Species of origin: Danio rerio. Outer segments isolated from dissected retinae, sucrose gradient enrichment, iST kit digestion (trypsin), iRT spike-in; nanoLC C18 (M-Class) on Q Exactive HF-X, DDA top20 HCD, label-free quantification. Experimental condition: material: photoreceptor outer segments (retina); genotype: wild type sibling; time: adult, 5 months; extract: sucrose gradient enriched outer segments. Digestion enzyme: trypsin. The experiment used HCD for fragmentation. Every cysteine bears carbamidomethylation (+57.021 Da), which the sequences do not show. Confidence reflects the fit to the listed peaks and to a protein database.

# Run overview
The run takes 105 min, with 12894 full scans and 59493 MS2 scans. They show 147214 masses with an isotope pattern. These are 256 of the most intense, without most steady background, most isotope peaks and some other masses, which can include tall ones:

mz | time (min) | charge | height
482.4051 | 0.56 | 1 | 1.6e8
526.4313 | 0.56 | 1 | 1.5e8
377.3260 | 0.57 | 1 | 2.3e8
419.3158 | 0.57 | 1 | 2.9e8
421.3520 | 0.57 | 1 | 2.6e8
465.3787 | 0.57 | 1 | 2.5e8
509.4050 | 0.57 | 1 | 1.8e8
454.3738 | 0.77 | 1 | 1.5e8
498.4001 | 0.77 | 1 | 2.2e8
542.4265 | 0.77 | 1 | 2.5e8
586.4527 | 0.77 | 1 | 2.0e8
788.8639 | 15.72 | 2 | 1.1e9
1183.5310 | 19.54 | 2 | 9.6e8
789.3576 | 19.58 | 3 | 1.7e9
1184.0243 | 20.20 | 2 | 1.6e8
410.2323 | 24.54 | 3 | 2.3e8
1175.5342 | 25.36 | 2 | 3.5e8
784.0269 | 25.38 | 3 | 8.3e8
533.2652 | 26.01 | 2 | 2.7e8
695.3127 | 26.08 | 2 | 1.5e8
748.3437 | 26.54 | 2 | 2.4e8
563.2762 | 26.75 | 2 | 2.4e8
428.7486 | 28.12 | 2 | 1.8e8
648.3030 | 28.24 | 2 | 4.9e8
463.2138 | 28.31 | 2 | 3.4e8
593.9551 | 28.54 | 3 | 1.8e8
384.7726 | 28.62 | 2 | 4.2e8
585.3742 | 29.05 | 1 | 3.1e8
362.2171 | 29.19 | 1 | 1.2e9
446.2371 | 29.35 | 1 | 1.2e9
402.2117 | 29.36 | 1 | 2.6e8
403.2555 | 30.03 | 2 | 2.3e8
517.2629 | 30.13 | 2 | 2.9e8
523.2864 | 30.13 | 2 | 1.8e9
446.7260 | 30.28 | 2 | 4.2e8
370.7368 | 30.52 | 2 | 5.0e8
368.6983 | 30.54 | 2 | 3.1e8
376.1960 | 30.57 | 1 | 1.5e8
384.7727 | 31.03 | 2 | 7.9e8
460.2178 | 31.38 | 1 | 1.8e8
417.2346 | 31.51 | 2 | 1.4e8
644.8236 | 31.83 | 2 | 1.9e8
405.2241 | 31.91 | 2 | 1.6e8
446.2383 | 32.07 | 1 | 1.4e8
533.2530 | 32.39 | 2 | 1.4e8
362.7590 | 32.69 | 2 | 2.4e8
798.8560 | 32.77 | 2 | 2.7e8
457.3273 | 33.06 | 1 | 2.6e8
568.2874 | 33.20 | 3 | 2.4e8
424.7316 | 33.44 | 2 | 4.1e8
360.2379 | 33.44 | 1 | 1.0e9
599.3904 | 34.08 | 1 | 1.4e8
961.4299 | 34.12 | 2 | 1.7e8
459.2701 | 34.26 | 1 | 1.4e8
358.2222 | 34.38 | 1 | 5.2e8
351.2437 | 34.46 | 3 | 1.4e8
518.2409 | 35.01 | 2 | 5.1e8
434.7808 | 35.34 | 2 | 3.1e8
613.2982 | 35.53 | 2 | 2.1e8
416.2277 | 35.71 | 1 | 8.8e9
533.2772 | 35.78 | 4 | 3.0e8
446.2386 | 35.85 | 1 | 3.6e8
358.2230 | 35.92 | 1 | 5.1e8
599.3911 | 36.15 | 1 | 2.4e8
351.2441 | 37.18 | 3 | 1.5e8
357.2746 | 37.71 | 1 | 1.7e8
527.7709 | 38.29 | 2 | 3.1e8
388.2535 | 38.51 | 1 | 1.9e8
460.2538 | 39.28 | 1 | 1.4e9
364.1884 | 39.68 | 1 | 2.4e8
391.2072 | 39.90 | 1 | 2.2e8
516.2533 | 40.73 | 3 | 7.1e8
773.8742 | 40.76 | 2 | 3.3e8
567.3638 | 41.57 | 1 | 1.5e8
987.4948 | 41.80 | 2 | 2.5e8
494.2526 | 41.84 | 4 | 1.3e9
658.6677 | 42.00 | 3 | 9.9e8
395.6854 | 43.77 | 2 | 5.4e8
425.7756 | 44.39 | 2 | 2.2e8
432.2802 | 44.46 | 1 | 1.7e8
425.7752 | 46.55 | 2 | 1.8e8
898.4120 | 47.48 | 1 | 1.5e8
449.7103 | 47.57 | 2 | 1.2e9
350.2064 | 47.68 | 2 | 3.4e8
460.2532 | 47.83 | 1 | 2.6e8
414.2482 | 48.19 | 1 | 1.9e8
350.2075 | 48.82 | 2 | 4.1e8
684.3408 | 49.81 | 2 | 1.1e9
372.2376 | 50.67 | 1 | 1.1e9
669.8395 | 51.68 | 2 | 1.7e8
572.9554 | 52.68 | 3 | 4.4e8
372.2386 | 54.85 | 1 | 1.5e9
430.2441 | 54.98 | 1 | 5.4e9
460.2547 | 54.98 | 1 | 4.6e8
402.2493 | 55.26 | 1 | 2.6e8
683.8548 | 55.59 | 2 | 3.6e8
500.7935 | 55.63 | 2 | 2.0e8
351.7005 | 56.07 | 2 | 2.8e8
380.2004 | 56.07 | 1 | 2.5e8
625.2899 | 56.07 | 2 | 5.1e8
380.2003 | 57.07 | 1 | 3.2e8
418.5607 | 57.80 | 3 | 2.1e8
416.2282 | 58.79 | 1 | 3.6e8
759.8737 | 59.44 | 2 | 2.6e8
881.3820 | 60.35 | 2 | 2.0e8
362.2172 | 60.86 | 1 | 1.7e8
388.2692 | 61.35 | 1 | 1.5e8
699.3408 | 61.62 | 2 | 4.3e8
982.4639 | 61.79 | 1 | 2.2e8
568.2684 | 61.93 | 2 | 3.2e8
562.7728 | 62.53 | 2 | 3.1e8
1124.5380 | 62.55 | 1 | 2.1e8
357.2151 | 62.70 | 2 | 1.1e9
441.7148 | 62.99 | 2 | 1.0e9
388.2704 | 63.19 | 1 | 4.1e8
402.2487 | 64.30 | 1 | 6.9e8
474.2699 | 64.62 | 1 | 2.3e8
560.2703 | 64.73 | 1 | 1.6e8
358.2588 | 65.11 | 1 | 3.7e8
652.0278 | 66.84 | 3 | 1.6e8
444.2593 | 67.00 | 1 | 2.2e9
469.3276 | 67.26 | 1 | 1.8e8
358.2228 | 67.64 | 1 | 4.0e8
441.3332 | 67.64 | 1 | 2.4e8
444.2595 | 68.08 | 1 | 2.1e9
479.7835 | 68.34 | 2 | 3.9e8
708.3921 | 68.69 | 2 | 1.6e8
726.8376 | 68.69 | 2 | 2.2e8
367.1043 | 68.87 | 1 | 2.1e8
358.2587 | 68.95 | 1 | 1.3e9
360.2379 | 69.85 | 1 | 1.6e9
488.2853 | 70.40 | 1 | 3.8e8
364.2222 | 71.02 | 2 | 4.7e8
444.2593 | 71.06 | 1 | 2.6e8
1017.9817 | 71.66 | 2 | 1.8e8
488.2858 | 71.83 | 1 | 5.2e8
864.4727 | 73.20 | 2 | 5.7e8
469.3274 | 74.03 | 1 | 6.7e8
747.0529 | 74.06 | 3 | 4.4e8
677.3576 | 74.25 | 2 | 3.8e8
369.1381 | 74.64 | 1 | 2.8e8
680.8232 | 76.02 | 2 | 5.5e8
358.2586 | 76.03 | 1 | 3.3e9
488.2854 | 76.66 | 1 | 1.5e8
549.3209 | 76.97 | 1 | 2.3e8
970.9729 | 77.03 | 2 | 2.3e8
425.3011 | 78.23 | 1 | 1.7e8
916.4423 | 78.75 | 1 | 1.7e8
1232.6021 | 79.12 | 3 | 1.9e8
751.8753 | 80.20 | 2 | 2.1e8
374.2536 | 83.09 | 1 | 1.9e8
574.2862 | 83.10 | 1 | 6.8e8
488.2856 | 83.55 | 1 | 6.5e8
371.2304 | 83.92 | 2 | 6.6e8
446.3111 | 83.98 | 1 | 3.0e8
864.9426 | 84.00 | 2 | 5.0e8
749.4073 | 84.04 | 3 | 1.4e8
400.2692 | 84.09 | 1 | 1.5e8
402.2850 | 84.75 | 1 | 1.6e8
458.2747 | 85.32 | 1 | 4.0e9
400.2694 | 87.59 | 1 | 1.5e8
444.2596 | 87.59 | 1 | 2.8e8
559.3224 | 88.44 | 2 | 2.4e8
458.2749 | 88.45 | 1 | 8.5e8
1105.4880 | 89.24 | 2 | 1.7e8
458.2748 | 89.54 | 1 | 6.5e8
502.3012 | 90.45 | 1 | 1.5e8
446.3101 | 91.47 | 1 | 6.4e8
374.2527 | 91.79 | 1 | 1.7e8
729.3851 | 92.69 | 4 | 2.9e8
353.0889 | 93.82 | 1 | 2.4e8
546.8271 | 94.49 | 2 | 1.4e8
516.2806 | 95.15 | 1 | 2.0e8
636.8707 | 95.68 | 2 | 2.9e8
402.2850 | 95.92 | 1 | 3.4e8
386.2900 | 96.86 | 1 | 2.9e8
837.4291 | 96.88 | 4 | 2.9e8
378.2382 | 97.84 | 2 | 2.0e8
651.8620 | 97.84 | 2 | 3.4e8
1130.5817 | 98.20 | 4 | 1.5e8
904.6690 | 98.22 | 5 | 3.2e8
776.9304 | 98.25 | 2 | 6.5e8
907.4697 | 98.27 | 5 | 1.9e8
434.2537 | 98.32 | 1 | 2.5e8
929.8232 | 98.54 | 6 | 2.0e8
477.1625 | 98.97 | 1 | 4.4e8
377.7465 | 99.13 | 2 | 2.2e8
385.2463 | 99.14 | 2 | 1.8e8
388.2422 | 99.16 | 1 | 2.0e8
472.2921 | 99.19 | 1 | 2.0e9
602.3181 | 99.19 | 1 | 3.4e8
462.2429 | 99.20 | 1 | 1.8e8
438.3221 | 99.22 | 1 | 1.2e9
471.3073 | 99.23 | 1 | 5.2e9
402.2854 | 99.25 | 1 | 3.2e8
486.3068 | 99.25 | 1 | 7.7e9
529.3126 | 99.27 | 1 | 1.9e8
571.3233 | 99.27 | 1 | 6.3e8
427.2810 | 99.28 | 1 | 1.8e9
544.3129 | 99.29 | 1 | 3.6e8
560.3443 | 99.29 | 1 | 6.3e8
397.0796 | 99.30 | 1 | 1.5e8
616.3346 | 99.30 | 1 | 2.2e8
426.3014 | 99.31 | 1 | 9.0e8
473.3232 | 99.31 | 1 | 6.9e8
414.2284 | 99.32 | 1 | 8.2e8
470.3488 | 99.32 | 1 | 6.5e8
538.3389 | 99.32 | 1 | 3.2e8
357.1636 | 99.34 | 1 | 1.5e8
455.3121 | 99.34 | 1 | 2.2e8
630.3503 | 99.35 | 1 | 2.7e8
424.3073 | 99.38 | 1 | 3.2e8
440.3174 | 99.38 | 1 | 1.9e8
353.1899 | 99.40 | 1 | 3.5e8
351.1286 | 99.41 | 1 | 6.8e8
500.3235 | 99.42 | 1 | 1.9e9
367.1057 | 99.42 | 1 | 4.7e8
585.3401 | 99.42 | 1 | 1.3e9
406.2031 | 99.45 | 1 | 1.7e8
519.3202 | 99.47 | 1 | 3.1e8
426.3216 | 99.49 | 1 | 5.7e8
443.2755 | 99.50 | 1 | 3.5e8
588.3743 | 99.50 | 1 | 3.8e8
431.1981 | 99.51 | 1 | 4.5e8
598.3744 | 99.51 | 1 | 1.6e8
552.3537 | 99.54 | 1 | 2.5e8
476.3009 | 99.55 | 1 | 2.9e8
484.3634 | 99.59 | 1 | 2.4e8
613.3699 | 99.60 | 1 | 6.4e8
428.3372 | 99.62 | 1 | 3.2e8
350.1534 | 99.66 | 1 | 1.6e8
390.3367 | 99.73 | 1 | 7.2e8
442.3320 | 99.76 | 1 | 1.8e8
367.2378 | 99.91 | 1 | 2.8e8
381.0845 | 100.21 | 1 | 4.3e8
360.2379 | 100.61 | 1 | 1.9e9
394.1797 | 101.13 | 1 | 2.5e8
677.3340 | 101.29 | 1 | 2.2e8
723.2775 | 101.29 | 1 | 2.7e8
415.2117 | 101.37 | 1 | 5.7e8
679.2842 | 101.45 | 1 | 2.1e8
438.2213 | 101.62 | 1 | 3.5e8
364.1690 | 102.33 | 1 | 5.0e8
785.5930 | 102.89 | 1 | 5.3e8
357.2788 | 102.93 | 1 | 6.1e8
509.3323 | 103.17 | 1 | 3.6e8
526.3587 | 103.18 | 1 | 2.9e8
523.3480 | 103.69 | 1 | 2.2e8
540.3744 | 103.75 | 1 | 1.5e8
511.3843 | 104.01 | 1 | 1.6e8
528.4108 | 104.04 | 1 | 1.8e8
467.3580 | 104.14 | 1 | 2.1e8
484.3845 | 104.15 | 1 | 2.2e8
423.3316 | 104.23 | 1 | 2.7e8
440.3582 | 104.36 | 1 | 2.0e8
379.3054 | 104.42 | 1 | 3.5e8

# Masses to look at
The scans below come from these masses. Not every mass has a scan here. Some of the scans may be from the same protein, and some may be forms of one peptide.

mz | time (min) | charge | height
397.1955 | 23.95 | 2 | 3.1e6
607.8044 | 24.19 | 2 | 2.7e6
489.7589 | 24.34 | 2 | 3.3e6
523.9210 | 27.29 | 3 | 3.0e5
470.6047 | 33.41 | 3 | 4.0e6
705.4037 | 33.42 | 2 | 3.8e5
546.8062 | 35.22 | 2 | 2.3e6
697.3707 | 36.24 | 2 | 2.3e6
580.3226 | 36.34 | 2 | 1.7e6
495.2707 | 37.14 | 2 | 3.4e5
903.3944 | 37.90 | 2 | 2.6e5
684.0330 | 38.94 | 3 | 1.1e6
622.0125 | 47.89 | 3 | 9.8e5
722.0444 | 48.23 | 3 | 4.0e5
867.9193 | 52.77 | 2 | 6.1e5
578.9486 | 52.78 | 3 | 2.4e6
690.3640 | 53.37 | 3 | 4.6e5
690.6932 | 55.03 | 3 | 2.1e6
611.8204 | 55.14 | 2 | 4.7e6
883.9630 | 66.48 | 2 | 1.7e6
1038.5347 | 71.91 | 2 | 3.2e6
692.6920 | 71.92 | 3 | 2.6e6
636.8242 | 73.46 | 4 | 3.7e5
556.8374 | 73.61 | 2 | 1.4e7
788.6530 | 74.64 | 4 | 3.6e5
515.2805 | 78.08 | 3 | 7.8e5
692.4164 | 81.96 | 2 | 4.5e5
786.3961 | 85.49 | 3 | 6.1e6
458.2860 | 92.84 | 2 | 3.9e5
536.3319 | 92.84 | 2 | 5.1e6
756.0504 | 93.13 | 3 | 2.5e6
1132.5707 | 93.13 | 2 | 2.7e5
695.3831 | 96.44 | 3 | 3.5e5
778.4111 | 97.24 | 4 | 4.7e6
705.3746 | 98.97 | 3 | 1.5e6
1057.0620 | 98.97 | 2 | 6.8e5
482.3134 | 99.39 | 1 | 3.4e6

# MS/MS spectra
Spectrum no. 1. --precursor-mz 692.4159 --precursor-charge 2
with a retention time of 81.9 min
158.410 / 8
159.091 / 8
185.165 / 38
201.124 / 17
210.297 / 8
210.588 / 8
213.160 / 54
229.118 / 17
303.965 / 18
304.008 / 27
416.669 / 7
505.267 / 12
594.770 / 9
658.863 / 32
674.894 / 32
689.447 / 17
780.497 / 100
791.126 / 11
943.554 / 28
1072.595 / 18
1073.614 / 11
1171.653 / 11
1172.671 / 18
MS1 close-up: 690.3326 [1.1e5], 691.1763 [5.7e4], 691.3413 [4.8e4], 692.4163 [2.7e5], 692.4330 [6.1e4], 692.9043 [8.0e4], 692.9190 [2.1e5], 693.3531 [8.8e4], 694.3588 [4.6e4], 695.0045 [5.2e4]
Ions assigned: 780.497 (y7+); 943.554 (y8+); 1072.595 (y9+); 1171.653 (y10+); 213.160 (b2+); 185.165 (a2+); 201.124 (internal VE-CO); 229.118 (internal VE)
Peptide candidates:
1) LVVEYPPVVQIK - 90%

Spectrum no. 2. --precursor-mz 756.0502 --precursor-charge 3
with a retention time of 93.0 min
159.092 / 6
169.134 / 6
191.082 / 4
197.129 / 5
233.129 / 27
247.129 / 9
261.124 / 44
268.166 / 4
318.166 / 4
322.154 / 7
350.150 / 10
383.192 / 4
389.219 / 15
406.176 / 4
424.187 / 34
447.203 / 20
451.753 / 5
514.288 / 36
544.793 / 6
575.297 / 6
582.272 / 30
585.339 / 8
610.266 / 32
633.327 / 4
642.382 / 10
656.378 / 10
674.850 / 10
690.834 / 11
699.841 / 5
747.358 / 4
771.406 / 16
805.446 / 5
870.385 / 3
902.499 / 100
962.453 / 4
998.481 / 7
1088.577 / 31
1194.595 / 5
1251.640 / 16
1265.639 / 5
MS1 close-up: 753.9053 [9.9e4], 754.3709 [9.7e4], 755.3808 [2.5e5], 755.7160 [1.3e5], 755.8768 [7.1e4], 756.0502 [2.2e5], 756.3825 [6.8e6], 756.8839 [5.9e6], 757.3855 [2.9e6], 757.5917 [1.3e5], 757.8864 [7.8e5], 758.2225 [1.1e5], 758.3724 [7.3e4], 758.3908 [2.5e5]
Ions assigned: 747.358 (y6+); 962.453 (b8+)
Peptide candidates:
1) RFEETGLELSELIDEENLK isolated at M+2 - 55%
2) another sequence or form - 45%

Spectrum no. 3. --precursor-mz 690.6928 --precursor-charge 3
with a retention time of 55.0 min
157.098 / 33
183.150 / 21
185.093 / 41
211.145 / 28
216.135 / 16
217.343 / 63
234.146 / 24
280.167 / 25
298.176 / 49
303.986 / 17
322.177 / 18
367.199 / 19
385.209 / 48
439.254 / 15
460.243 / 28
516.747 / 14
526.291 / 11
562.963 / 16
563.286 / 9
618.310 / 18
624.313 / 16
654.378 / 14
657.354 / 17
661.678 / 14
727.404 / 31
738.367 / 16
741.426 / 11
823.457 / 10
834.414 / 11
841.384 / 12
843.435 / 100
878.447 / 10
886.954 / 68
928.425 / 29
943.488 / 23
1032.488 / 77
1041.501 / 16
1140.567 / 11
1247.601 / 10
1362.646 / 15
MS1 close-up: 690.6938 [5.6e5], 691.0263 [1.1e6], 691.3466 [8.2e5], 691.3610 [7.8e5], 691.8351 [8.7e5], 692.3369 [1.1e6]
Ions assigned: 234.146 (y2+); 460.243 (y4+); 618.310 (y6+); 1032.488 (y10+); 516.747 (y10++); 624.313 (y12++); 1362.646 (y13+); 738.367 (y14++); 843.435 (y16++); 886.954 (y17++); 943.488 (y18++); 661.678 (y19+++); 185.093 (b2+); 298.176 (b3+); 385.209 (b4+); 823.457 (b8+); 216.135 (y2-H2O+); 280.167 (b3-H2O+); 367.199 (b4-H2O+); 157.098 (a2+); 183.150 (internal PI-CO); 211.145 (internal PI); 439.254 (internal PILD); 526.291 (internal PILDS)
Peptide candidates:
1) SPISPILDSKPTTN[Deamidated]GTPESK - 95%

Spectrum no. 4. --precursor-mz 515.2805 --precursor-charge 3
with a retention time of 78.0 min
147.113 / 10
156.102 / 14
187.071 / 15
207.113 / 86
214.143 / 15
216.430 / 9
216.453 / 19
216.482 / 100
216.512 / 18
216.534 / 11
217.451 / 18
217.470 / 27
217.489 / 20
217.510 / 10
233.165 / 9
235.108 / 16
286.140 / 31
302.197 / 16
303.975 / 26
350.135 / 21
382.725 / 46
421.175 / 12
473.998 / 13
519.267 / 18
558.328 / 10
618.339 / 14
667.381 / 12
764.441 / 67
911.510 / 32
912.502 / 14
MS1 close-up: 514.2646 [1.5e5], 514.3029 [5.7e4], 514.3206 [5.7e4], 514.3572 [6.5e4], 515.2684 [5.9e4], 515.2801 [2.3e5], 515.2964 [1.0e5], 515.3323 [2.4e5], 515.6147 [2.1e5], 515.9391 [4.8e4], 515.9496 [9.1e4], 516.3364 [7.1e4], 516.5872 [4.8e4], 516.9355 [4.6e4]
Ions assigned: none made
Peptide candidates: no peptide assigned

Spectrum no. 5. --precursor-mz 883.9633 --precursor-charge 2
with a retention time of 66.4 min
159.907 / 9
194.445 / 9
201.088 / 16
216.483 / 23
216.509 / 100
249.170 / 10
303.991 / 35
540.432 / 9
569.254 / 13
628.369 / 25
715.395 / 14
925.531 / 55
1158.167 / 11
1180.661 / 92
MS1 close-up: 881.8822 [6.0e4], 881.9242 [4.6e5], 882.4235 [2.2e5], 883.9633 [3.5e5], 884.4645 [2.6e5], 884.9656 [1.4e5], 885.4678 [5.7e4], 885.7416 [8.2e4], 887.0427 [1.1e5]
Ions assigned: 628.369 (y6+); 715.395 (y7+); 925.531 (y9+); 1180.661 (y12+); 201.088 (b2+); 569.254 (b6-H2O+)
Peptide candidates:
1) AELGSEPSAPLSPGLDVK - 90%

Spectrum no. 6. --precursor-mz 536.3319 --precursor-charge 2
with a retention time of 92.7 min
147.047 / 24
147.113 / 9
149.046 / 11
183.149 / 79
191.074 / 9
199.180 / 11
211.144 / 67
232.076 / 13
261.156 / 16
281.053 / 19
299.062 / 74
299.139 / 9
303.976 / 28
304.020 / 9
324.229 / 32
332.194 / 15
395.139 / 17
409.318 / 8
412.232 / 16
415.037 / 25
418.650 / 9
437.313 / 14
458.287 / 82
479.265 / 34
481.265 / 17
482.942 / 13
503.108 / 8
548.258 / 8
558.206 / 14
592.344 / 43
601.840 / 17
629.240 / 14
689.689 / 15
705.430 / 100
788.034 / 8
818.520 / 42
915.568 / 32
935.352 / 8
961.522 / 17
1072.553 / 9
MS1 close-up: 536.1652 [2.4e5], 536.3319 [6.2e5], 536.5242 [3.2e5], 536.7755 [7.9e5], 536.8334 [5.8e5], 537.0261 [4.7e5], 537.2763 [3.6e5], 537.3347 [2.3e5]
Ions assigned: 147.113 (y1+); 261.156 (y2+); 332.194 (y3+); 479.265 (y4+); 592.344 (y5+); 705.430 (y6+); 818.520 (y7+); 915.568 (y8+); 458.287 (y8++); 324.229 (internal PLL); 437.313 (internal PLLI)
Peptide candidates:
1) GVPLLIFANK - 99%

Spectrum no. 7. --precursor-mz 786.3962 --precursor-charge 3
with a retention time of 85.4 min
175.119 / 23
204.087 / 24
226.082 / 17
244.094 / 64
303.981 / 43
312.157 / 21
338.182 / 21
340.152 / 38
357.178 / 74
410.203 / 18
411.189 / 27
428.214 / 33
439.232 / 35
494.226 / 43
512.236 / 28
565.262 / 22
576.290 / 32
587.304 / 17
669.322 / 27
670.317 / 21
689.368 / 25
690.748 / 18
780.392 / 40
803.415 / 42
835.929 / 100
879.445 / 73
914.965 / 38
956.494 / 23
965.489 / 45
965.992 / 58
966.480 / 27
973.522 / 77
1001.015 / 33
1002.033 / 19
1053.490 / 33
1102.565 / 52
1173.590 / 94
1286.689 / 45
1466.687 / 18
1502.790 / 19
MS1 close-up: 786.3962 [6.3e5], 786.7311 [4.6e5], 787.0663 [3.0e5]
Ions assigned: 175.119 (y1+); 338.182 (y2+); 439.232 (y3+); 576.290 (y4+); 689.368 (y5+); 803.415 (y6+); 973.522 (y8+); 1102.565 (y9+); 1173.590 (y10+); 587.304 (y10++); 1286.689 (y11+); 835.929 (y15++); 879.445 (y16++); 914.965 (y17++); 965.489 (y18++); 1001.015 (y19++); 244.094 (b2+); 357.178 (b3+); 428.214 (b4+); 956.494 (y8-NH3+); 226.082 (b2-H2O+); 340.152 (b3-NH3+); 410.203 (b4-H2O+); 411.189 (b4-NH3+); 512.236 (b5-NH3+); 669.322 (b7-H2O+); 1053.490 (b11-H2O+); 780.392 (precursor-H2O+++); 965.992 (y18++ iso1)
Peptide candidates:
1) QDLATASPASEIAEGLNLHTYR - 99%

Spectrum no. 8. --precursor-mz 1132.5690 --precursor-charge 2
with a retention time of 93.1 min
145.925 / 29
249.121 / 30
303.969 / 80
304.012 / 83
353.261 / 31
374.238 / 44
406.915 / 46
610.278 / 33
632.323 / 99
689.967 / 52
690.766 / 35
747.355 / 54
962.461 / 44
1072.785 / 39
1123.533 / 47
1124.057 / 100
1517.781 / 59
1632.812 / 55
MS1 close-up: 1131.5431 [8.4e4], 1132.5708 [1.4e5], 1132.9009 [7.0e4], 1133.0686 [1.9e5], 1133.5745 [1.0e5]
Ions assigned: 374.238 (y3+); 632.323 (y5+); 747.355 (y6+); 962.461 (b8+); 1517.781 (b13+); 1632.812 (b14+); 1124.057 (precursor-NH3++)
Peptide candidates:
1) RFEETGLELSELIDEENLK - 60%
2) another sequence or form - 40%

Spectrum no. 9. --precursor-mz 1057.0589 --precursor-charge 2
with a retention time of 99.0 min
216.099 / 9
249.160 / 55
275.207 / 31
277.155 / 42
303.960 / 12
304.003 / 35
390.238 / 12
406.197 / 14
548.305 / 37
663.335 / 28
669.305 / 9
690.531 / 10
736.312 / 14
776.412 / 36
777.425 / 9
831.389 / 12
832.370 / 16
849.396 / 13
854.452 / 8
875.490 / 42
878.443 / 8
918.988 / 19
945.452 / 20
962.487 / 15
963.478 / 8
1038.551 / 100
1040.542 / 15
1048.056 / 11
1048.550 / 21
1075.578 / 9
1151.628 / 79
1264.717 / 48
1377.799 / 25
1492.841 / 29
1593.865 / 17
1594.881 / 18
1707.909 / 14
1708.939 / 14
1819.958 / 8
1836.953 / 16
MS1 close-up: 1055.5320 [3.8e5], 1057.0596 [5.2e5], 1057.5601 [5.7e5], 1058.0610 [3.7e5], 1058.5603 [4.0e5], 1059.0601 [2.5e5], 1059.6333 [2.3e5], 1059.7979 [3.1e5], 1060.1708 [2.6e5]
Ions assigned: 275.207 (y2+); 390.238 (y3+); 548.305 (y5+); 663.335 (y6+); 776.412 (y7+); 875.490 (y8+); 1038.551 (y9+); 1151.628 (y10+); 1264.717 (y11+); 1377.799 (y12+); 1492.841 (y13+); 1593.865 (y14+); 1707.909 (y15+); 854.452 (y15++); 1836.953 (y16+); 918.988 (y16++); 277.155 (b2+); 406.197 (b3+); 736.312 (b6+); 849.396 (b7+); 962.487 (b8+); 1075.578 (b9+); 1819.958 (y16-NH3+); 831.389 (b7-H2O+); 832.370 (b7-NH3+); 945.452 (b8-NH3+); 249.160 (a2+); 1048.056 (precursor-H2O++); 1048.550 (precursor-NH3++); 216.099 (internal NT); 1594.881 (y14+ iso1)
Peptide candidates:
1) YLENTDLLIYVIDSADKK - 99%

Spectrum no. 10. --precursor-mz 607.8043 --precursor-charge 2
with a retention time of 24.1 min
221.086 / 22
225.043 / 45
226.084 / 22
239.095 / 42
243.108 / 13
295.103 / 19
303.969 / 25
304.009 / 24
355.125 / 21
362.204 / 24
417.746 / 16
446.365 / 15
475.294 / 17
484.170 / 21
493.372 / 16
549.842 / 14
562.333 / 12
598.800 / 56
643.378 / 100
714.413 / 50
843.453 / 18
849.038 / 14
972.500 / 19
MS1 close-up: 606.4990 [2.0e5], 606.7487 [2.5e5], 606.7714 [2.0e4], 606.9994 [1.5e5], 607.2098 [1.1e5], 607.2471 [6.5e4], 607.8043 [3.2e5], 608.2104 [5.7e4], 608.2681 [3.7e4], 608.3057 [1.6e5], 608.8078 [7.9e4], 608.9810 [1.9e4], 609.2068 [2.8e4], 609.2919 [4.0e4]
Ions assigned: 362.204 (y3+); 475.294 (y4+); 643.378 (y6+); 714.413 (y7+); 843.453 (y8+); 972.500 (y9+); 243.108 (b2+); 226.084 (b2-NH3+); 355.125 (b3-NH3+); 484.170 (b4-NH3+); 598.800 (precursor-H2O++)
Peptide candidates:
1) QNEEAPALSQK - 99%

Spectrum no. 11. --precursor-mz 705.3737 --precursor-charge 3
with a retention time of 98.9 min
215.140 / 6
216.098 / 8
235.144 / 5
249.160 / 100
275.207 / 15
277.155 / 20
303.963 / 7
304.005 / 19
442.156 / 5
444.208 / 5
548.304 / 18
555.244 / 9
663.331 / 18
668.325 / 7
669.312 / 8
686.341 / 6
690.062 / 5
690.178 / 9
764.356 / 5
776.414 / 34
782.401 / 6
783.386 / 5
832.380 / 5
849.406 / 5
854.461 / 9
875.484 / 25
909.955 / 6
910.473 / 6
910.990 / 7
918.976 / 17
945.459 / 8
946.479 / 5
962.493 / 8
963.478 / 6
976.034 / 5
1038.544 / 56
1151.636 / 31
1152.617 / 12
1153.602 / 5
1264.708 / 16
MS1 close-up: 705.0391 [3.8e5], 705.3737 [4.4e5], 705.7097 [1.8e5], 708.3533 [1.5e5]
Ions assigned: 275.207 (y2+); 548.304 (y5+); 663.331 (y6+); 776.414 (y7+); 875.484 (y8+); 1038.544 (y9+); 1151.636 (y10+); 1264.708 (y11+); 854.461 (y15++); 918.976 (y16++); 277.155 (b2+); 849.406 (b7+); 962.493 (b8+); 910.473 (y16-NH3++); 832.380 (b7-NH3+); 945.459 (b8-NH3+); 249.160 (a2+); 216.098 (internal NT); 444.208 (internal NTDL)
Peptide candidates:
1) YLENTDLLIYVIDSADKK isolated at M+1 - 99%

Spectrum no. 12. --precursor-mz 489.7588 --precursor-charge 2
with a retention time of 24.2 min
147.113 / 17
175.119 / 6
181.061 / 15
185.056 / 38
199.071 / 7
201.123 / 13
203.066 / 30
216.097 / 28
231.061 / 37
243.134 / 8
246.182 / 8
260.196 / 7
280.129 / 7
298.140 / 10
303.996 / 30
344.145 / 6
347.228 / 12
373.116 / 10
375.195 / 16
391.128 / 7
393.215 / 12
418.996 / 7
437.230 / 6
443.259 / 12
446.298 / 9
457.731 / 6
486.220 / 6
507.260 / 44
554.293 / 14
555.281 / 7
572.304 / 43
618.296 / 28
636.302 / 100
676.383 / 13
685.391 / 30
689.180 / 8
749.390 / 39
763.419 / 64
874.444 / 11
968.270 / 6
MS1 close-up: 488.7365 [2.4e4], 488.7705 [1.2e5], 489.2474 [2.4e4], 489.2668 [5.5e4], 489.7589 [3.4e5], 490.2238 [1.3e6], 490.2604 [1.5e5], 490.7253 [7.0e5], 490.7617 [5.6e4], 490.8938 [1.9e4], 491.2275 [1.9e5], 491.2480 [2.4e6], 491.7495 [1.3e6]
Ions assigned: 147.113 (y1+); 260.196 (y2+); 347.228 (y3+); 446.298 (y4+); 676.383 (y6+); 763.419 (y7+); 216.097 (b2+); 874.444 (y8-NH3+); 199.071 (b2-NH3+)
Peptide candidates:
1) SQSTEVSIK - 99%
Probable co-eluting peptide: DDIENM[Oxidation]VK, 2+, precursor 490.22. Ions: 231.061 (b2+); 246.182 (y2+); 344.145 (b3+); 393.215 (y3+); 507.260 (y4+); 636.302 (y5+); 749.390 (y6+)

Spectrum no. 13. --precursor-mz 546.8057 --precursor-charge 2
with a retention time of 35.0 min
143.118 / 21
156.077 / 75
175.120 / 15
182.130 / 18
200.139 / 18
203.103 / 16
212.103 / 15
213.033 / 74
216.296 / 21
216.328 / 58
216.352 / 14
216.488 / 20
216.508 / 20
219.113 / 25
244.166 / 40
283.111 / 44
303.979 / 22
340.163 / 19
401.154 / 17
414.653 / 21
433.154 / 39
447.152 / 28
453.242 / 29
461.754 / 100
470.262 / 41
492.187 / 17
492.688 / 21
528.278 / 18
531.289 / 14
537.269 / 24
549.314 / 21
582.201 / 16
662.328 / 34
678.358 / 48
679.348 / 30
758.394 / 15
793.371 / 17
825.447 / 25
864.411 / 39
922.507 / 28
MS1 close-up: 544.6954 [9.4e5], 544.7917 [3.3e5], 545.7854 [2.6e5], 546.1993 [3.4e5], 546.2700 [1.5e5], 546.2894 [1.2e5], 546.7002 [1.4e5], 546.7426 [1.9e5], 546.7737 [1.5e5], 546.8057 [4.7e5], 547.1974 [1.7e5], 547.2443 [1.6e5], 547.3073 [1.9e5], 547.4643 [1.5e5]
Ions assigned: 244.166 (y2+); 470.262 (y4+); 825.447 (y7+); 922.507 (y8+); 461.754 (y8++); 143.118 (a2+); 340.163 (internal PNQ)
Peptide candidates:
1) AVPNQIPEPK - 90%

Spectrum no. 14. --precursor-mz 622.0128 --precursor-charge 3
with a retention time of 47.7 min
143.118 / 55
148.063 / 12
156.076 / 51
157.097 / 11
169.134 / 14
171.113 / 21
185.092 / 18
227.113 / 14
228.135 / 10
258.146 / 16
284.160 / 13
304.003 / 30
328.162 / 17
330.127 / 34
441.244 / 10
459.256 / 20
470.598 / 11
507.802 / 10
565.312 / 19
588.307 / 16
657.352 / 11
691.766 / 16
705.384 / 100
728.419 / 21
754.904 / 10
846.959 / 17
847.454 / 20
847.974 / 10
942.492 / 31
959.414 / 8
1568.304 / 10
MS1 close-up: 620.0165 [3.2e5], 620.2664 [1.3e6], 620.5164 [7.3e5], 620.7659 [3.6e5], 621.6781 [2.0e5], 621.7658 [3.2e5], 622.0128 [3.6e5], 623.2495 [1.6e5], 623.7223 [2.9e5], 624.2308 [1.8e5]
Ions assigned: 459.256 (y4+); 657.352 (y6+); 942.492 (y9+); 705.384 (y13++); 846.959 (y16++); 171.113 (b2+); 258.146 (b3+); 441.244 (y4-H2O+); 143.118 (a2+); 157.097 (internal SP-CO); 185.092 (internal SP); 284.160 (internal VSP); 847.454 (y16++ iso1)
Peptide candidates:
1) AVSPVPELKPTSPTPQSK isolated at M+1 - 90%

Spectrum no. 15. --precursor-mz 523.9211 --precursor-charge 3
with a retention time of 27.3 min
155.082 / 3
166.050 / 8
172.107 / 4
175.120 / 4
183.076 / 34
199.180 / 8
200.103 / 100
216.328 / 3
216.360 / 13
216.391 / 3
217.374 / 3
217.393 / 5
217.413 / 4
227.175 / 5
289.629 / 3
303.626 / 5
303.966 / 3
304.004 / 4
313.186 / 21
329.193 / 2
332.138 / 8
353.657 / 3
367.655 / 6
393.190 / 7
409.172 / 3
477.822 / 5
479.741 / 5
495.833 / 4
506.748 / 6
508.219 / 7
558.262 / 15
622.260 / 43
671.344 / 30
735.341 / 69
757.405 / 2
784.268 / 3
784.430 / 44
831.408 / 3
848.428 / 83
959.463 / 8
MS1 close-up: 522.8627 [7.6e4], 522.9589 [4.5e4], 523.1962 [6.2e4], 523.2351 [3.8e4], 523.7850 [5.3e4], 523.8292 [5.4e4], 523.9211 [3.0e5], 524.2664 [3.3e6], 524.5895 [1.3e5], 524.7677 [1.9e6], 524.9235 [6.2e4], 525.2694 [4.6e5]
Ions assigned: 303.626 (b5++); 332.138 (b6++); 367.655 (b7++); 409.172 (b8-H2O++)
Peptide candidates:
1) HMEAHGATPAFTTAK - 60%
2) another sequence or form - 40%

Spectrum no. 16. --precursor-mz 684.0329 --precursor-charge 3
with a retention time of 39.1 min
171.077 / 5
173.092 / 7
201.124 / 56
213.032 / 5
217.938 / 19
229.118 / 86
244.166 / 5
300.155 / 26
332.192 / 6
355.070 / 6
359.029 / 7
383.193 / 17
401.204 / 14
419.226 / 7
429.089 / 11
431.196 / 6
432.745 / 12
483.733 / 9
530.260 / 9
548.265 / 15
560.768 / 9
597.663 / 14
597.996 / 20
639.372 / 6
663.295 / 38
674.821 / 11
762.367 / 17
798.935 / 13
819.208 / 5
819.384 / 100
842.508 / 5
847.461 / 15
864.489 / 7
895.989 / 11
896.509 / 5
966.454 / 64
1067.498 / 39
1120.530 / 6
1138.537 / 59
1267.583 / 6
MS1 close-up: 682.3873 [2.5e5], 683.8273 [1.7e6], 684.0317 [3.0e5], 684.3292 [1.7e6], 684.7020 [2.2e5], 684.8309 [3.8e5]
Ions assigned: 244.166 (y2+); 864.489 (y8+); 432.745 (y8++); 798.935 (y15++); 847.461 (y16++); 895.989 (y17++); 597.663 (y17+++); 171.077 (b2-H2O+); 597.996 (y17+++ iso1)
Peptide candidates:
1) STAPPPPSPEPKPPVTPEPK - 80%
2) another sequence or form - 20%

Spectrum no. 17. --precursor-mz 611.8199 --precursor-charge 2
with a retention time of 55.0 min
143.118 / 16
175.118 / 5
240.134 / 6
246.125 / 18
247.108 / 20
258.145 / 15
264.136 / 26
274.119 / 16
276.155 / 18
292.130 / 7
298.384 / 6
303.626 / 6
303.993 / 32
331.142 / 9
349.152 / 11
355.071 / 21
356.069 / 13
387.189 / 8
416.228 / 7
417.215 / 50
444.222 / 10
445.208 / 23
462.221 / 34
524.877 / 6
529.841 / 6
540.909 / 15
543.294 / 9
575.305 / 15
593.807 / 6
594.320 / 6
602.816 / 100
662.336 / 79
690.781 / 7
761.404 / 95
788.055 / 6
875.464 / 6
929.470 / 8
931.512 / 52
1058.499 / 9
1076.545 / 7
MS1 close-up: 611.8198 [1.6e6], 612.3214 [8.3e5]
Ions assigned: 276.155 (y2+); 462.221 (y4+); 575.305 (y5+); 662.336 (y6+); 931.512 (y9+); 292.130 (b2+); 349.152 (b3+); 258.145 (y2-H2O+); 387.189 (y3-H2O+); 274.119 (b2-H2O+); 331.142 (b3-H2O+); 444.222 (b4-H2O+); 445.208 (b4-NH3+); 543.294 (b5-H2O+); 929.470 (b9-H2O+); 264.136 (a2+); 602.816 (precursor-H2O++)
Peptide candidates:
1) QYGIVSIGEEK - 99%

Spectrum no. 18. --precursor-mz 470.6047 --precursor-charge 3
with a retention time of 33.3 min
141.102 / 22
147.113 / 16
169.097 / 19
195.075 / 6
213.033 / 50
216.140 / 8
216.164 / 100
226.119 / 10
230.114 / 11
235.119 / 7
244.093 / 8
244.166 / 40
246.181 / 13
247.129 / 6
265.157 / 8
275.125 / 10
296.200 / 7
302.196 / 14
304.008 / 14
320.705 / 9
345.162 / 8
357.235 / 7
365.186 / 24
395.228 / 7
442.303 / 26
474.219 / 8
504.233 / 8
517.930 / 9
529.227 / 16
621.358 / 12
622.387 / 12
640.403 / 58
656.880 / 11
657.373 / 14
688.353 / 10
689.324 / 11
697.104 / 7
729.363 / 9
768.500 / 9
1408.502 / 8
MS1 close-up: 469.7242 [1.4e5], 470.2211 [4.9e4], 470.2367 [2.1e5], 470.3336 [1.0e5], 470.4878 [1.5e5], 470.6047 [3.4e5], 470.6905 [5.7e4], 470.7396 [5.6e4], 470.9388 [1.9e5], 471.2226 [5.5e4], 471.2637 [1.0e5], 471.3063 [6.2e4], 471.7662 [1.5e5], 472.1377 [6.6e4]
Ions assigned: 147.113 (y1+); 246.181 (y2+); 442.303 (y4+); 640.403 (y6+); 320.705 (y6++); 768.500 (y7+); 621.358 (y12++); 656.880 (y13++); 169.097 (b2+); 529.227 (b6+); 622.387 (y6-H2O+); 141.102 (a2+); 230.114 (internal ASA); 296.200 (internal PVV); 395.228 (internal PTPV)
Peptide candidates:
1) PASASDLKPTPVVK - 99%

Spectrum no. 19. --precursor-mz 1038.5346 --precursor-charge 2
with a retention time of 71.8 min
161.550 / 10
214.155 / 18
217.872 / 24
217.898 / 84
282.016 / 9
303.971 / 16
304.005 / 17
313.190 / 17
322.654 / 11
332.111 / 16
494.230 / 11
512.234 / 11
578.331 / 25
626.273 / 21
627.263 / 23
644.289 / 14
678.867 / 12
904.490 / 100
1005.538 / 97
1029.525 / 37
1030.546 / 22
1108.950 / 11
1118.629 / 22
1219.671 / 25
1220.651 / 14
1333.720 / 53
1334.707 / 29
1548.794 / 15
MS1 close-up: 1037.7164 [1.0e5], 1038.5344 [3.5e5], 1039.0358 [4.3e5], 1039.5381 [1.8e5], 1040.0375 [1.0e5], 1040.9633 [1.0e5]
Ions assigned: 578.331 (y5+); 904.490 (y8+); 1005.538 (y9+); 1118.629 (y10+); 1219.671 (y11+); 1333.720 (y12+); 313.190 (b3+); 644.289 (b6+); 512.234 (b5-NH3+); 626.273 (b6-H2O+); 627.263 (b6-NH3+); 214.155 (a2+); 1029.525 (precursor-H2O++); 332.111 (internal SED)
Peptide candidates:
1) QLASEDVNTITPTQGFNIK - 90%

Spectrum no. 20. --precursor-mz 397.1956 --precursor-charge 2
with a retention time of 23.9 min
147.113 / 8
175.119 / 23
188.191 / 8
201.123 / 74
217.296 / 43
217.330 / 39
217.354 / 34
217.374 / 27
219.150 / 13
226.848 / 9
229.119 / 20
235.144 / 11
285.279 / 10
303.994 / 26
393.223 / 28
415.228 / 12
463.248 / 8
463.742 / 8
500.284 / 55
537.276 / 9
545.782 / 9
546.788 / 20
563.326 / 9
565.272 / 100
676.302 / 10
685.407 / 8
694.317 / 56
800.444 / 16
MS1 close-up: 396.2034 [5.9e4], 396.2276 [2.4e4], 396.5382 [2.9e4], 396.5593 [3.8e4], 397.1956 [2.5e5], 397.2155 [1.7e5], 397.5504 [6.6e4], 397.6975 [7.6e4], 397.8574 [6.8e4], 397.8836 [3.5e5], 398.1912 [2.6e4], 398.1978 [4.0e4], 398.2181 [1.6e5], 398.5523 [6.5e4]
Ions assigned: 175.119 (y1+); 393.223 (y3+); 565.272 (y5+); 694.317 (y6+); 229.119 (b2+); 676.302 (y6-H2O+); 201.123 (a2+)
Peptide candidates:
1) VEGDAFR - 70%
2) another sequence or form - 30%

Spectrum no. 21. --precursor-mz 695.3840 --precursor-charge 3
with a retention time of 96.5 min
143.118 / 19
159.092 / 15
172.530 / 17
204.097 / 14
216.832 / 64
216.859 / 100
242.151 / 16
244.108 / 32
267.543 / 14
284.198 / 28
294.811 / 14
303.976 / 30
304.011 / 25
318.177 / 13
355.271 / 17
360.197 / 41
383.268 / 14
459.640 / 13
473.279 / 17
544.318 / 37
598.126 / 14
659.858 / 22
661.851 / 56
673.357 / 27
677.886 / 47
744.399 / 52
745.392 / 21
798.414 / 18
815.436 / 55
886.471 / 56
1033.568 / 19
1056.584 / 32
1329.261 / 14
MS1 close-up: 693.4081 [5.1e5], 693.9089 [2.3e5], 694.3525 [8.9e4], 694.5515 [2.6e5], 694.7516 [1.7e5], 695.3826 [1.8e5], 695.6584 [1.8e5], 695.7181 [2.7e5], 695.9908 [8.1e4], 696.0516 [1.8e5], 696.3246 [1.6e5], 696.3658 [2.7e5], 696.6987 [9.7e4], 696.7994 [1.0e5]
Ions assigned: 360.197 (y3+); 473.279 (y4+); 544.318 (y5+); 673.357 (y6+); 744.399 (y7+); 815.436 (y8+); 886.471 (y9+); 1056.584 (y11+); 284.198 (b3+); 383.268 (b4+); 798.414 (y8-NH3+); 143.118 (a2+); 355.271 (a4+); 242.151 (internal GLA)
Peptide candidates:
1) VAIVTASTDGIGLAAAEALGQR - 90%

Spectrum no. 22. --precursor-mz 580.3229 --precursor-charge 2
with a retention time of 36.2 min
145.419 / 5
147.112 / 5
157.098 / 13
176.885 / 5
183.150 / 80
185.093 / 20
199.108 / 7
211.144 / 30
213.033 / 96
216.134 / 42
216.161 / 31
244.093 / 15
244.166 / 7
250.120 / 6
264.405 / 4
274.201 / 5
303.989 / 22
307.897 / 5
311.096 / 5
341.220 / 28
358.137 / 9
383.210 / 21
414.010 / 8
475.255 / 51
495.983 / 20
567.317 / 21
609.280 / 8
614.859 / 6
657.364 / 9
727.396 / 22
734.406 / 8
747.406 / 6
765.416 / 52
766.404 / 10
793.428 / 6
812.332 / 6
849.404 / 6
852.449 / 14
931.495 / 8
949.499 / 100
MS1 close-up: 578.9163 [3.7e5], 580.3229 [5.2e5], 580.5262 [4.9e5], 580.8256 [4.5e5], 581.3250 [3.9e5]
Ions assigned: 147.112 (y1+); 244.166 (y2+); 341.220 (y3+); 567.317 (y5+); 765.416 (y7+); 383.210 (y7++); 852.449 (y8+); 949.499 (y9+); 475.255 (y9++); 211.144 (b2+); 747.406 (y7-H2O+); 931.495 (y9-H2O+); 183.150 (a2+); 157.098 (internal PS-CO); 185.093 (internal PS); 199.108 (internal PT)
Peptide candidates:
1) PIPSPTPEPPK - 99%

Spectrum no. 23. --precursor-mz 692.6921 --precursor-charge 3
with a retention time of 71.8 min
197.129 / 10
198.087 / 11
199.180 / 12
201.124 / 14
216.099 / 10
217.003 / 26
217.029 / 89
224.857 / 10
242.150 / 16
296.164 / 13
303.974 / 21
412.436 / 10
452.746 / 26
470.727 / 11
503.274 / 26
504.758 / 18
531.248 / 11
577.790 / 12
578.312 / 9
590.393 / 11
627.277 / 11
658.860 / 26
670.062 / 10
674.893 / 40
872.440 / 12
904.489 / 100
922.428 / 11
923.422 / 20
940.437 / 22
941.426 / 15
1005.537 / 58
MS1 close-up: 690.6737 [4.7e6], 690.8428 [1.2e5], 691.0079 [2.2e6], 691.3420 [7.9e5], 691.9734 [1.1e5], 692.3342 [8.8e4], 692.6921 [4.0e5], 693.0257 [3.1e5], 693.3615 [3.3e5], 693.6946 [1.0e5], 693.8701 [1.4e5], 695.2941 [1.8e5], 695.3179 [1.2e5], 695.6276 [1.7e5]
Ions assigned: 904.489 (y8+); 452.746 (y8++); 1005.537 (y9+); 503.274 (y9++); 242.150 (b2+); 296.164 (b3-NH3+); 940.437 (b9-H2O+); 941.426 (b9-NH3+)
Peptide candidates:
1) QLASEDVNTITPTQGFNIK - 60%
2) another sequence or form - 40%

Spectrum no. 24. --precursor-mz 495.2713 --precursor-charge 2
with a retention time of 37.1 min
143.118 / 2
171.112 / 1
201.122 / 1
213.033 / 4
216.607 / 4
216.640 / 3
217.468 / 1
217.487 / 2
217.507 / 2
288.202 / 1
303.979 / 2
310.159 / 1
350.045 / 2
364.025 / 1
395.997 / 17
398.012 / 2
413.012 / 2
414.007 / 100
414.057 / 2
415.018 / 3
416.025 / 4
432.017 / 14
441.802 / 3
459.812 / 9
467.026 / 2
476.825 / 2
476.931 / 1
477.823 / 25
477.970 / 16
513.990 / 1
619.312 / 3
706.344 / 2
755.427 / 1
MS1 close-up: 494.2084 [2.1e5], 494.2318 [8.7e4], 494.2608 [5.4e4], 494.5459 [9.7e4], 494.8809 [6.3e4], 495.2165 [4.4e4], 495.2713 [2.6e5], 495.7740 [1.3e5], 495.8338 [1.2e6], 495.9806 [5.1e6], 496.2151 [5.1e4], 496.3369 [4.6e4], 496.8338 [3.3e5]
Ions assigned: 619.312 (y5+); 310.159 (y5++); 706.344 (y6+); 171.112 (b2+); 755.427 (y7-CH4SO+); 143.118 (a2+)
Peptide candidates:
1) GIISPEM[Oxidation]VK - 90%

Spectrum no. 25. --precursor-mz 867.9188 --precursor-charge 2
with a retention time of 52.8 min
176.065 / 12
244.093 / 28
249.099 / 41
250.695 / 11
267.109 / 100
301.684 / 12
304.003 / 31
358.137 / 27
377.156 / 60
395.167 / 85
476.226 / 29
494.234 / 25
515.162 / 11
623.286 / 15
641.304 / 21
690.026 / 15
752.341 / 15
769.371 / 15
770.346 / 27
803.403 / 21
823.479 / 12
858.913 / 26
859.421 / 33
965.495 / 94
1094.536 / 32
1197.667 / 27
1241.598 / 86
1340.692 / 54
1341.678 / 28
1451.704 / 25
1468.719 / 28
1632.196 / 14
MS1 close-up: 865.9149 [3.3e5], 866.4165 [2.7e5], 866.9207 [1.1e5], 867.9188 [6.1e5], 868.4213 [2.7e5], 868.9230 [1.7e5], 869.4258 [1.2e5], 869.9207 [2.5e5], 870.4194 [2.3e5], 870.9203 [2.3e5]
Ions assigned: 769.371 (y7+); 965.495 (y9+); 1094.536 (y10+); 1241.598 (y11+); 1340.692 (y12+); 1468.719 (y13+); 803.403 (y14++); 267.109 (b2+); 395.167 (b3+); 494.234 (b4+); 641.304 (b5+); 770.346 (b6+); 1451.704 (y13-NH3+); 249.099 (b2-H2O+); 377.156 (b3-H2O+); 476.226 (b4-H2O+); 623.286 (b5-H2O+); 752.341 (b6-H2O+); 858.913 (precursor-H2O++); 859.421 (precursor-NH3++)
Peptide candidates:
1) EHQVFEPVSYGDTVK - 99%

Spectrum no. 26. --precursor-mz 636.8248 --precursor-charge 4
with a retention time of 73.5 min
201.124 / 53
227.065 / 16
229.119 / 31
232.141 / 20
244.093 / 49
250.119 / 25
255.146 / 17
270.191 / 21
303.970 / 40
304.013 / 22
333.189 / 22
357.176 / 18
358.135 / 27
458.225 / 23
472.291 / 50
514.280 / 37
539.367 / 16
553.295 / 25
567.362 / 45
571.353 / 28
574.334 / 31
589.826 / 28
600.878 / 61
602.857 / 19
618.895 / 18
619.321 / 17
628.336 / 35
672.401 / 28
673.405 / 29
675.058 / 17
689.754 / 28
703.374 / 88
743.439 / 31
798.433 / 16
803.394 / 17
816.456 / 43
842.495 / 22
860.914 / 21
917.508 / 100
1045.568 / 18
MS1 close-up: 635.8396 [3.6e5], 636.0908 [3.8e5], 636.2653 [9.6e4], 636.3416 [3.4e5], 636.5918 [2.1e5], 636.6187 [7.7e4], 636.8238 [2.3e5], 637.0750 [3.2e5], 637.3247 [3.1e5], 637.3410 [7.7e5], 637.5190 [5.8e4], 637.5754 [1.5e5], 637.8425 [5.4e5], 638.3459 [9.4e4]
Ions assigned: 803.394 (y15++); 860.914 (y16++); 270.191 (b2+); 567.362 (b5+); 514.280 (y5-NH3+); 539.367 (a5+)
Peptide candidates:
1) IRPTVQEDGGDVLYHGFEDGIVK - 60%
2) another sequence or form - 40%
Probable co-eluting peptide: DLQTLEQLTGR, 2+, precursor 637.34. Ions: 229.119 (b2+); 232.141 (y2+); 333.189 (y3+); 357.176 (b3+); 458.225 (b4+); 574.334 (y5+); 703.374 (y6+); 816.456 (y7+); 917.508 (y8+); 1045.568 (y9+)

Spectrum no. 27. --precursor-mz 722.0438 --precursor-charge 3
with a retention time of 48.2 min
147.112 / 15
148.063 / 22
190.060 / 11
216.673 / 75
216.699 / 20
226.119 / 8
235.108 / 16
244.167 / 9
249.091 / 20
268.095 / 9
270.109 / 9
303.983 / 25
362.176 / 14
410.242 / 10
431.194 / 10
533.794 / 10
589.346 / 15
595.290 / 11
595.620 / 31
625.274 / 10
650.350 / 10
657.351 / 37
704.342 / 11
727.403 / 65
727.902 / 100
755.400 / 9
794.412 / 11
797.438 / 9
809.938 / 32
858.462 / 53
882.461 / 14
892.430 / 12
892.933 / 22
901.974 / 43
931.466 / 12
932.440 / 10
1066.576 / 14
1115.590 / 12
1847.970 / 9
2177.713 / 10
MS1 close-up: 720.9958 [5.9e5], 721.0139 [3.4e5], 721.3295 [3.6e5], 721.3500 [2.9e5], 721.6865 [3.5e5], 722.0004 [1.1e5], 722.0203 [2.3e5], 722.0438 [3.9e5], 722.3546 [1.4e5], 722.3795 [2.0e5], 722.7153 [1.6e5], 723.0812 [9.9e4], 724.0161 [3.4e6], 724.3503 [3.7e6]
Ions assigned: 147.112 (y1+); 244.167 (y2+); 755.400 (y7+); 1066.576 (y10+); 533.794 (y10++); 809.938 (y15++); 858.462 (y16++); 901.974 (y17++); 249.091 (b2+); 362.176 (b3+); 431.194 (b4-H2O+); 650.350 (internal PPPETK)
Peptide candidates:
1) M[Oxidation]TISPPPETKPTLTPSPEPK - 90%

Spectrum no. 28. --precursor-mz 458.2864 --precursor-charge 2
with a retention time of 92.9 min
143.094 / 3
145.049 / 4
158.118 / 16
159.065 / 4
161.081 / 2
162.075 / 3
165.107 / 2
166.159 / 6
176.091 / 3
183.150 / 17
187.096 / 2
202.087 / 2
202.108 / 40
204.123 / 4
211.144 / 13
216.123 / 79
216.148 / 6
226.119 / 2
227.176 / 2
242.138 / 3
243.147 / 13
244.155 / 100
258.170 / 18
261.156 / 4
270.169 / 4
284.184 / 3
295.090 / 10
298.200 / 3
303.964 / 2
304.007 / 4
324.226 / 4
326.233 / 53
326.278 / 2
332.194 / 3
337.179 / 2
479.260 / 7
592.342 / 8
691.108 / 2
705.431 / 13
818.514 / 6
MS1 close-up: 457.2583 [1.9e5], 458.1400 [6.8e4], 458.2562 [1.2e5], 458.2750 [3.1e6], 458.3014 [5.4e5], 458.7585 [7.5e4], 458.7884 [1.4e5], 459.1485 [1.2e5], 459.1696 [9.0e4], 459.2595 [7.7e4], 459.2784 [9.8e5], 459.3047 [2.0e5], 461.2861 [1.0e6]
Relative to scan 6, the neutral mass is about 156.09 Da lighter. The two peak together, so the shorter may have broken off the longer in the ion source. The peaks in common include scan 6's y2+, y3+, y4+, y5+, y6+ and y7+.
Ions assigned: 261.156 (y2+); 332.194 (y3+); 479.260 (y4+); 592.342 (y5+); 705.431 (y6+); 818.514 (y7+); 211.144 (b2+); 324.226 (b3+); 243.147 (y2-H2O+); 183.150 (a2+)
Peptide candidates:
1) PLLIFANK - 99%

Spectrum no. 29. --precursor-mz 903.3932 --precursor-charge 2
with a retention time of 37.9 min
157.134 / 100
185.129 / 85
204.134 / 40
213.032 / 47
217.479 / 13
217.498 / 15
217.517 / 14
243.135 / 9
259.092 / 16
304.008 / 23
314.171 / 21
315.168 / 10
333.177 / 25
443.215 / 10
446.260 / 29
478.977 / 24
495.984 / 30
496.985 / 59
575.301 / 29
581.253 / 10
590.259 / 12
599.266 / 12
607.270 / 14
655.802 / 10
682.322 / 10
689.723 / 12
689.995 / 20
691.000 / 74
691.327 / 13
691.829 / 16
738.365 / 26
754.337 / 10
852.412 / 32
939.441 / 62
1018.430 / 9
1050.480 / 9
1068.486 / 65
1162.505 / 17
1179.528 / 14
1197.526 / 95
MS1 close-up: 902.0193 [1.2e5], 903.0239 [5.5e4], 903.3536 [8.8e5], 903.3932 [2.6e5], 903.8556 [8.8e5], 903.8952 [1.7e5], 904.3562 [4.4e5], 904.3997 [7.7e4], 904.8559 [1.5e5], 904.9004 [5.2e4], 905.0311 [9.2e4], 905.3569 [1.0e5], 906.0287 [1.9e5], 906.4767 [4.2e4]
Ions assigned: 204.134 (y2+); 607.270 (y6+); 754.337 (y7+); 1162.505 (y11+)
Peptide candidates:
1) AVTGADEGSYTFSDSNGK - 90%

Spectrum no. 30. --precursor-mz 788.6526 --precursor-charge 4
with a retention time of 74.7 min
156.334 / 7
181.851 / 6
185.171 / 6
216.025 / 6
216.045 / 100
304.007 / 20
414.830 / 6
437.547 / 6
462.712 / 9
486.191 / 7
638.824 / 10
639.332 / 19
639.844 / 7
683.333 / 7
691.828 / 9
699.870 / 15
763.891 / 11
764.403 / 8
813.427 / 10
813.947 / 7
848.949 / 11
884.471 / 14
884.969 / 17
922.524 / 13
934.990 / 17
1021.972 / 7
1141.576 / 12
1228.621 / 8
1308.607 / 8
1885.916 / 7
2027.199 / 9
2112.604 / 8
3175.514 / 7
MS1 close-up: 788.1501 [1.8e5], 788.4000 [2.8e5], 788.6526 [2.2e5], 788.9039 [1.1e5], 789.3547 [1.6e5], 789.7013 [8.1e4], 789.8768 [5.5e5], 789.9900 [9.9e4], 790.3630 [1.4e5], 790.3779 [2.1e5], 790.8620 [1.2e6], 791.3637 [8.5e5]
Ions assigned: 1141.576 (y9+); 1228.621 (y10+); 699.870 (y12++); 763.891 (y13++); 813.427 (y14++); 848.949 (y15++); 884.471 (y16++); 934.990 (y17++); 691.828 (b14++); 884.969 (y16++ iso1)
Peptide candidates:
1) SALHNDAVDSSALTAAVQGLSPDQQQELRK isolated at M+2 - 90%

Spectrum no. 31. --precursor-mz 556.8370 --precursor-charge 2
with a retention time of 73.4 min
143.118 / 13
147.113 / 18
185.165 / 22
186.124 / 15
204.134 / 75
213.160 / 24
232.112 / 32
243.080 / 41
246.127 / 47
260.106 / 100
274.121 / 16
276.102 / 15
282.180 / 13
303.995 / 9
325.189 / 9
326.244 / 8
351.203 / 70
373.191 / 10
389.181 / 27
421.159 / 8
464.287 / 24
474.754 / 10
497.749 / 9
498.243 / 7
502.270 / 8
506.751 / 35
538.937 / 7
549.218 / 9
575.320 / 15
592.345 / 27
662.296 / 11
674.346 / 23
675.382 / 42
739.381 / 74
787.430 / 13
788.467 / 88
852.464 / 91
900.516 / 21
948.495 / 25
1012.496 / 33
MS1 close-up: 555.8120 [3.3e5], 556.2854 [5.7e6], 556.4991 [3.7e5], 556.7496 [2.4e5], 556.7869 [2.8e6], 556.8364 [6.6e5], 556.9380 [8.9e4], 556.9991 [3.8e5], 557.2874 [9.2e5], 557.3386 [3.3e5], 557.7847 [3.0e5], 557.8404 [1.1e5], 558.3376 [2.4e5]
Ions assigned: 147.113 (y1+); 204.134 (y2+); 674.346 (y7+); 787.430 (y8+); 900.516 (y9+); 213.160 (b2+); 326.244 (b3+); 186.124 (y2-H2O+); 185.165 (a2+)
Peptide candidates:
1) IVLLGLDNAGK - 99%
Probable co-eluting peptide: VCIM[Oxidation]QLFGK, 2+, precursor 556.29. Ions: 260.106 (b2+); 351.203 (y3+); 373.191 (b3+); 464.287 (y4+); 592.345 (y5+); 739.381 (y6+); 852.464 (y7+); 1012.496 (y8+)

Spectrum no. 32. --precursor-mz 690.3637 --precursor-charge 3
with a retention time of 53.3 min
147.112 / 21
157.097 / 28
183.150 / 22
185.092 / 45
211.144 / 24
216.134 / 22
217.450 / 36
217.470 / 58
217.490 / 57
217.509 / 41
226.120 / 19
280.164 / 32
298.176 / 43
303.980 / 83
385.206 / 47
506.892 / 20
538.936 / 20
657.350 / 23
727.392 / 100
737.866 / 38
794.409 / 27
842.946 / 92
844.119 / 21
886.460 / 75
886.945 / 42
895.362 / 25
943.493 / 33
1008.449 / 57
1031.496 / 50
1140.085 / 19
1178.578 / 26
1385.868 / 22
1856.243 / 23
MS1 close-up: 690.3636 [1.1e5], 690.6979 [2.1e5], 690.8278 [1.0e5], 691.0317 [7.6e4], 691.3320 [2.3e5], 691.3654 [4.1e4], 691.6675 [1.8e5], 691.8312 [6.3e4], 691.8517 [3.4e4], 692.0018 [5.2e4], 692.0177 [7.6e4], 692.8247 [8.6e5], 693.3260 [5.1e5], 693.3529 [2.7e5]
Compared with scan 3, this peptide measures about 0.99 Da lighter. Shared peaks include scan 3's b2+, b3+ and b4+. Shifted by that mass, divided by the ion's charge: scan 3's y10+ to 1031.496, y14++ to 737.866, y16++ to 842.946, y17++ to 886.460.
Ions assigned: 147.112 (y1+); 1031.496 (y10+); 737.866 (y14++); 794.409 (y15++); 842.946 (y16++); 886.460 (y17++); 185.092 (b2+); 298.176 (b3+); 385.206 (b4+); 216.134 (y2-H2O+); 280.164 (b3-H2O+); 157.097 (a2+); 183.150 (internal PI-CO); 211.144 (internal PI)
Peptide candidates:
1) SPISPILDSKPTTNGTPESK - 90%

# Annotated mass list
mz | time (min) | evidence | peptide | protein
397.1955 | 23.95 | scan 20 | VEGDAFR (uncertain) | si:dkeyp-77h1.4, if the peptide is right
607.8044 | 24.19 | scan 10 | QNEEAPALSQK | si:dkeyp-77h1.4
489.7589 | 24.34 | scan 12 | SQSTEVSIK | si:dkeyp-77h1.4
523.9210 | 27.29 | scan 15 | HMEAHGATPAFTTAK (uncertain) | hsdl2, if the peptide is right
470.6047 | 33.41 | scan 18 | PASASDLKPTPVVK | si:dkeyp-77h1.4
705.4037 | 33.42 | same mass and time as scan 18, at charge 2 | PASASDLKPTPVVK | si:dkeyp-77h1.4
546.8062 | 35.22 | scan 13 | AVPNQIPEPK | si:dkeyp-77h1.4
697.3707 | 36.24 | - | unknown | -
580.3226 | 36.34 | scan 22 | PIPSPTPEPPK | si:dkeyp-77h1.4
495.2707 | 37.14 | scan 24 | GIISPEM[Oxidation]VK | hsdl2
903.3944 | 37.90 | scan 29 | AVTGADEGSYTFSDSNGK | si:dkeyp-77h1.4
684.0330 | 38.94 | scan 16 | STAPPPPSPEPKPPVTPEPK (uncertain) | si:dkeyp-77h1.4, if the peptide is right
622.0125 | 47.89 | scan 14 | AVSPVPELKPTSPTPQSK isolated at M+1 | si:dkeyp-77h1.4
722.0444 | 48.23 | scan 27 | M[Oxidation]TISPPPETKPTLTPSPEPK | si:dkeyp-77h1.4
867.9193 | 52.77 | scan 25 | EHQVFEPVSYGDTVK | si:dkeyp-77h1.4
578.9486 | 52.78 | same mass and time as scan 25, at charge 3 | EHQVFEPVSYGDTVK | si:dkeyp-77h1.4
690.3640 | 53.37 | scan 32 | SPISPILDSKPTTNGTPESK | si:dkeyp-77h1.4
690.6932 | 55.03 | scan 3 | SPISPILDSKPTTN[Deamidated]GTPESK | si:dkeyp-77h1.4
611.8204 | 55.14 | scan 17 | QYGIVSIGEEK | gpm6ab
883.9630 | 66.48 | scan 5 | AELGSEPSAPLSPGLDVK | si:dkeyp-77h1.4
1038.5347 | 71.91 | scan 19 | QLASEDVNTITPTQGFNIK | arl3l1
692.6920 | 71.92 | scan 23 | QLASEDVNTITPTQGFNIK (uncertain) | arl3l1, if the peptide is right
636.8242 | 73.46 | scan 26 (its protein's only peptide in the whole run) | IRPTVQEDGGDVLYHGFEDGIVK (uncertain) | nfu1, if the peptide is right (rests on one peptide)
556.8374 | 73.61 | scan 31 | IVLLGLDNAGK | arl3l1
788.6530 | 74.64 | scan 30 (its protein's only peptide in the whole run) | SALHNDAVDSSALTAAVQGLSPDQQQELRK isolated at M+2 | rmdn3 (rests on one peptide)
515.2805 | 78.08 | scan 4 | unknown | -
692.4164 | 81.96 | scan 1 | LVVEYPPVVQIK | si:ch73-22o12.1
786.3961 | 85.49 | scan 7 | QDLATASPASEIAEGLNLHTYR | arl3l1
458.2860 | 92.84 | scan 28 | PLLIFANK | arl3l1
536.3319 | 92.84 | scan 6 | GVPLLIFANK | arl3l1
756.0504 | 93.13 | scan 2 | RFEETGLELSELIDEENLK isolated at M+2 (uncertain) | arl3l1, if the peptide is right
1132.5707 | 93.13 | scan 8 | RFEETGLELSELIDEENLK (uncertain) | arl3l1, if the peptide is right
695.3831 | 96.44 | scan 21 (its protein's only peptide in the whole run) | VAIVTASTDGIGLAAAEALGQR | dhrs4 (rests on one peptide)
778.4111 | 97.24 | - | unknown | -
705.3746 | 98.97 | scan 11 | YLENTDLLIYVIDSADKK isolated at M+1 | arl3l1
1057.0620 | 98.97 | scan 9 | YLENTDLLIYVIDSADKK | arl3l1
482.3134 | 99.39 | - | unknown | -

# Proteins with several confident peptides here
- Scans 3, 5, 10, 12, 13, 14, 18, 22, 25, 27, 29 and 32: 11 peptides of Si:dkeyp-77h1.4 (si:dkeyp-77h1.4, A0ACD6B6G4). These scans cover residues 185-202, 213-227, 377-387, 394-402, 461-470, 478-491, 530-549, 567-577 and 630-685 of its 731 residues. Scans 16 and 20 may belong here too.
- Scans 6, 7, 9, 11, 19, 28 and 31: 6 peptides of ADP-ribosylation factor-like protein 3 (arl3l1, Q6PC92). These scans cover residues 25-35, 41-59, 86-103 and 123-154 of its 187 residues. Scans 2, 8 and 23 may belong here too.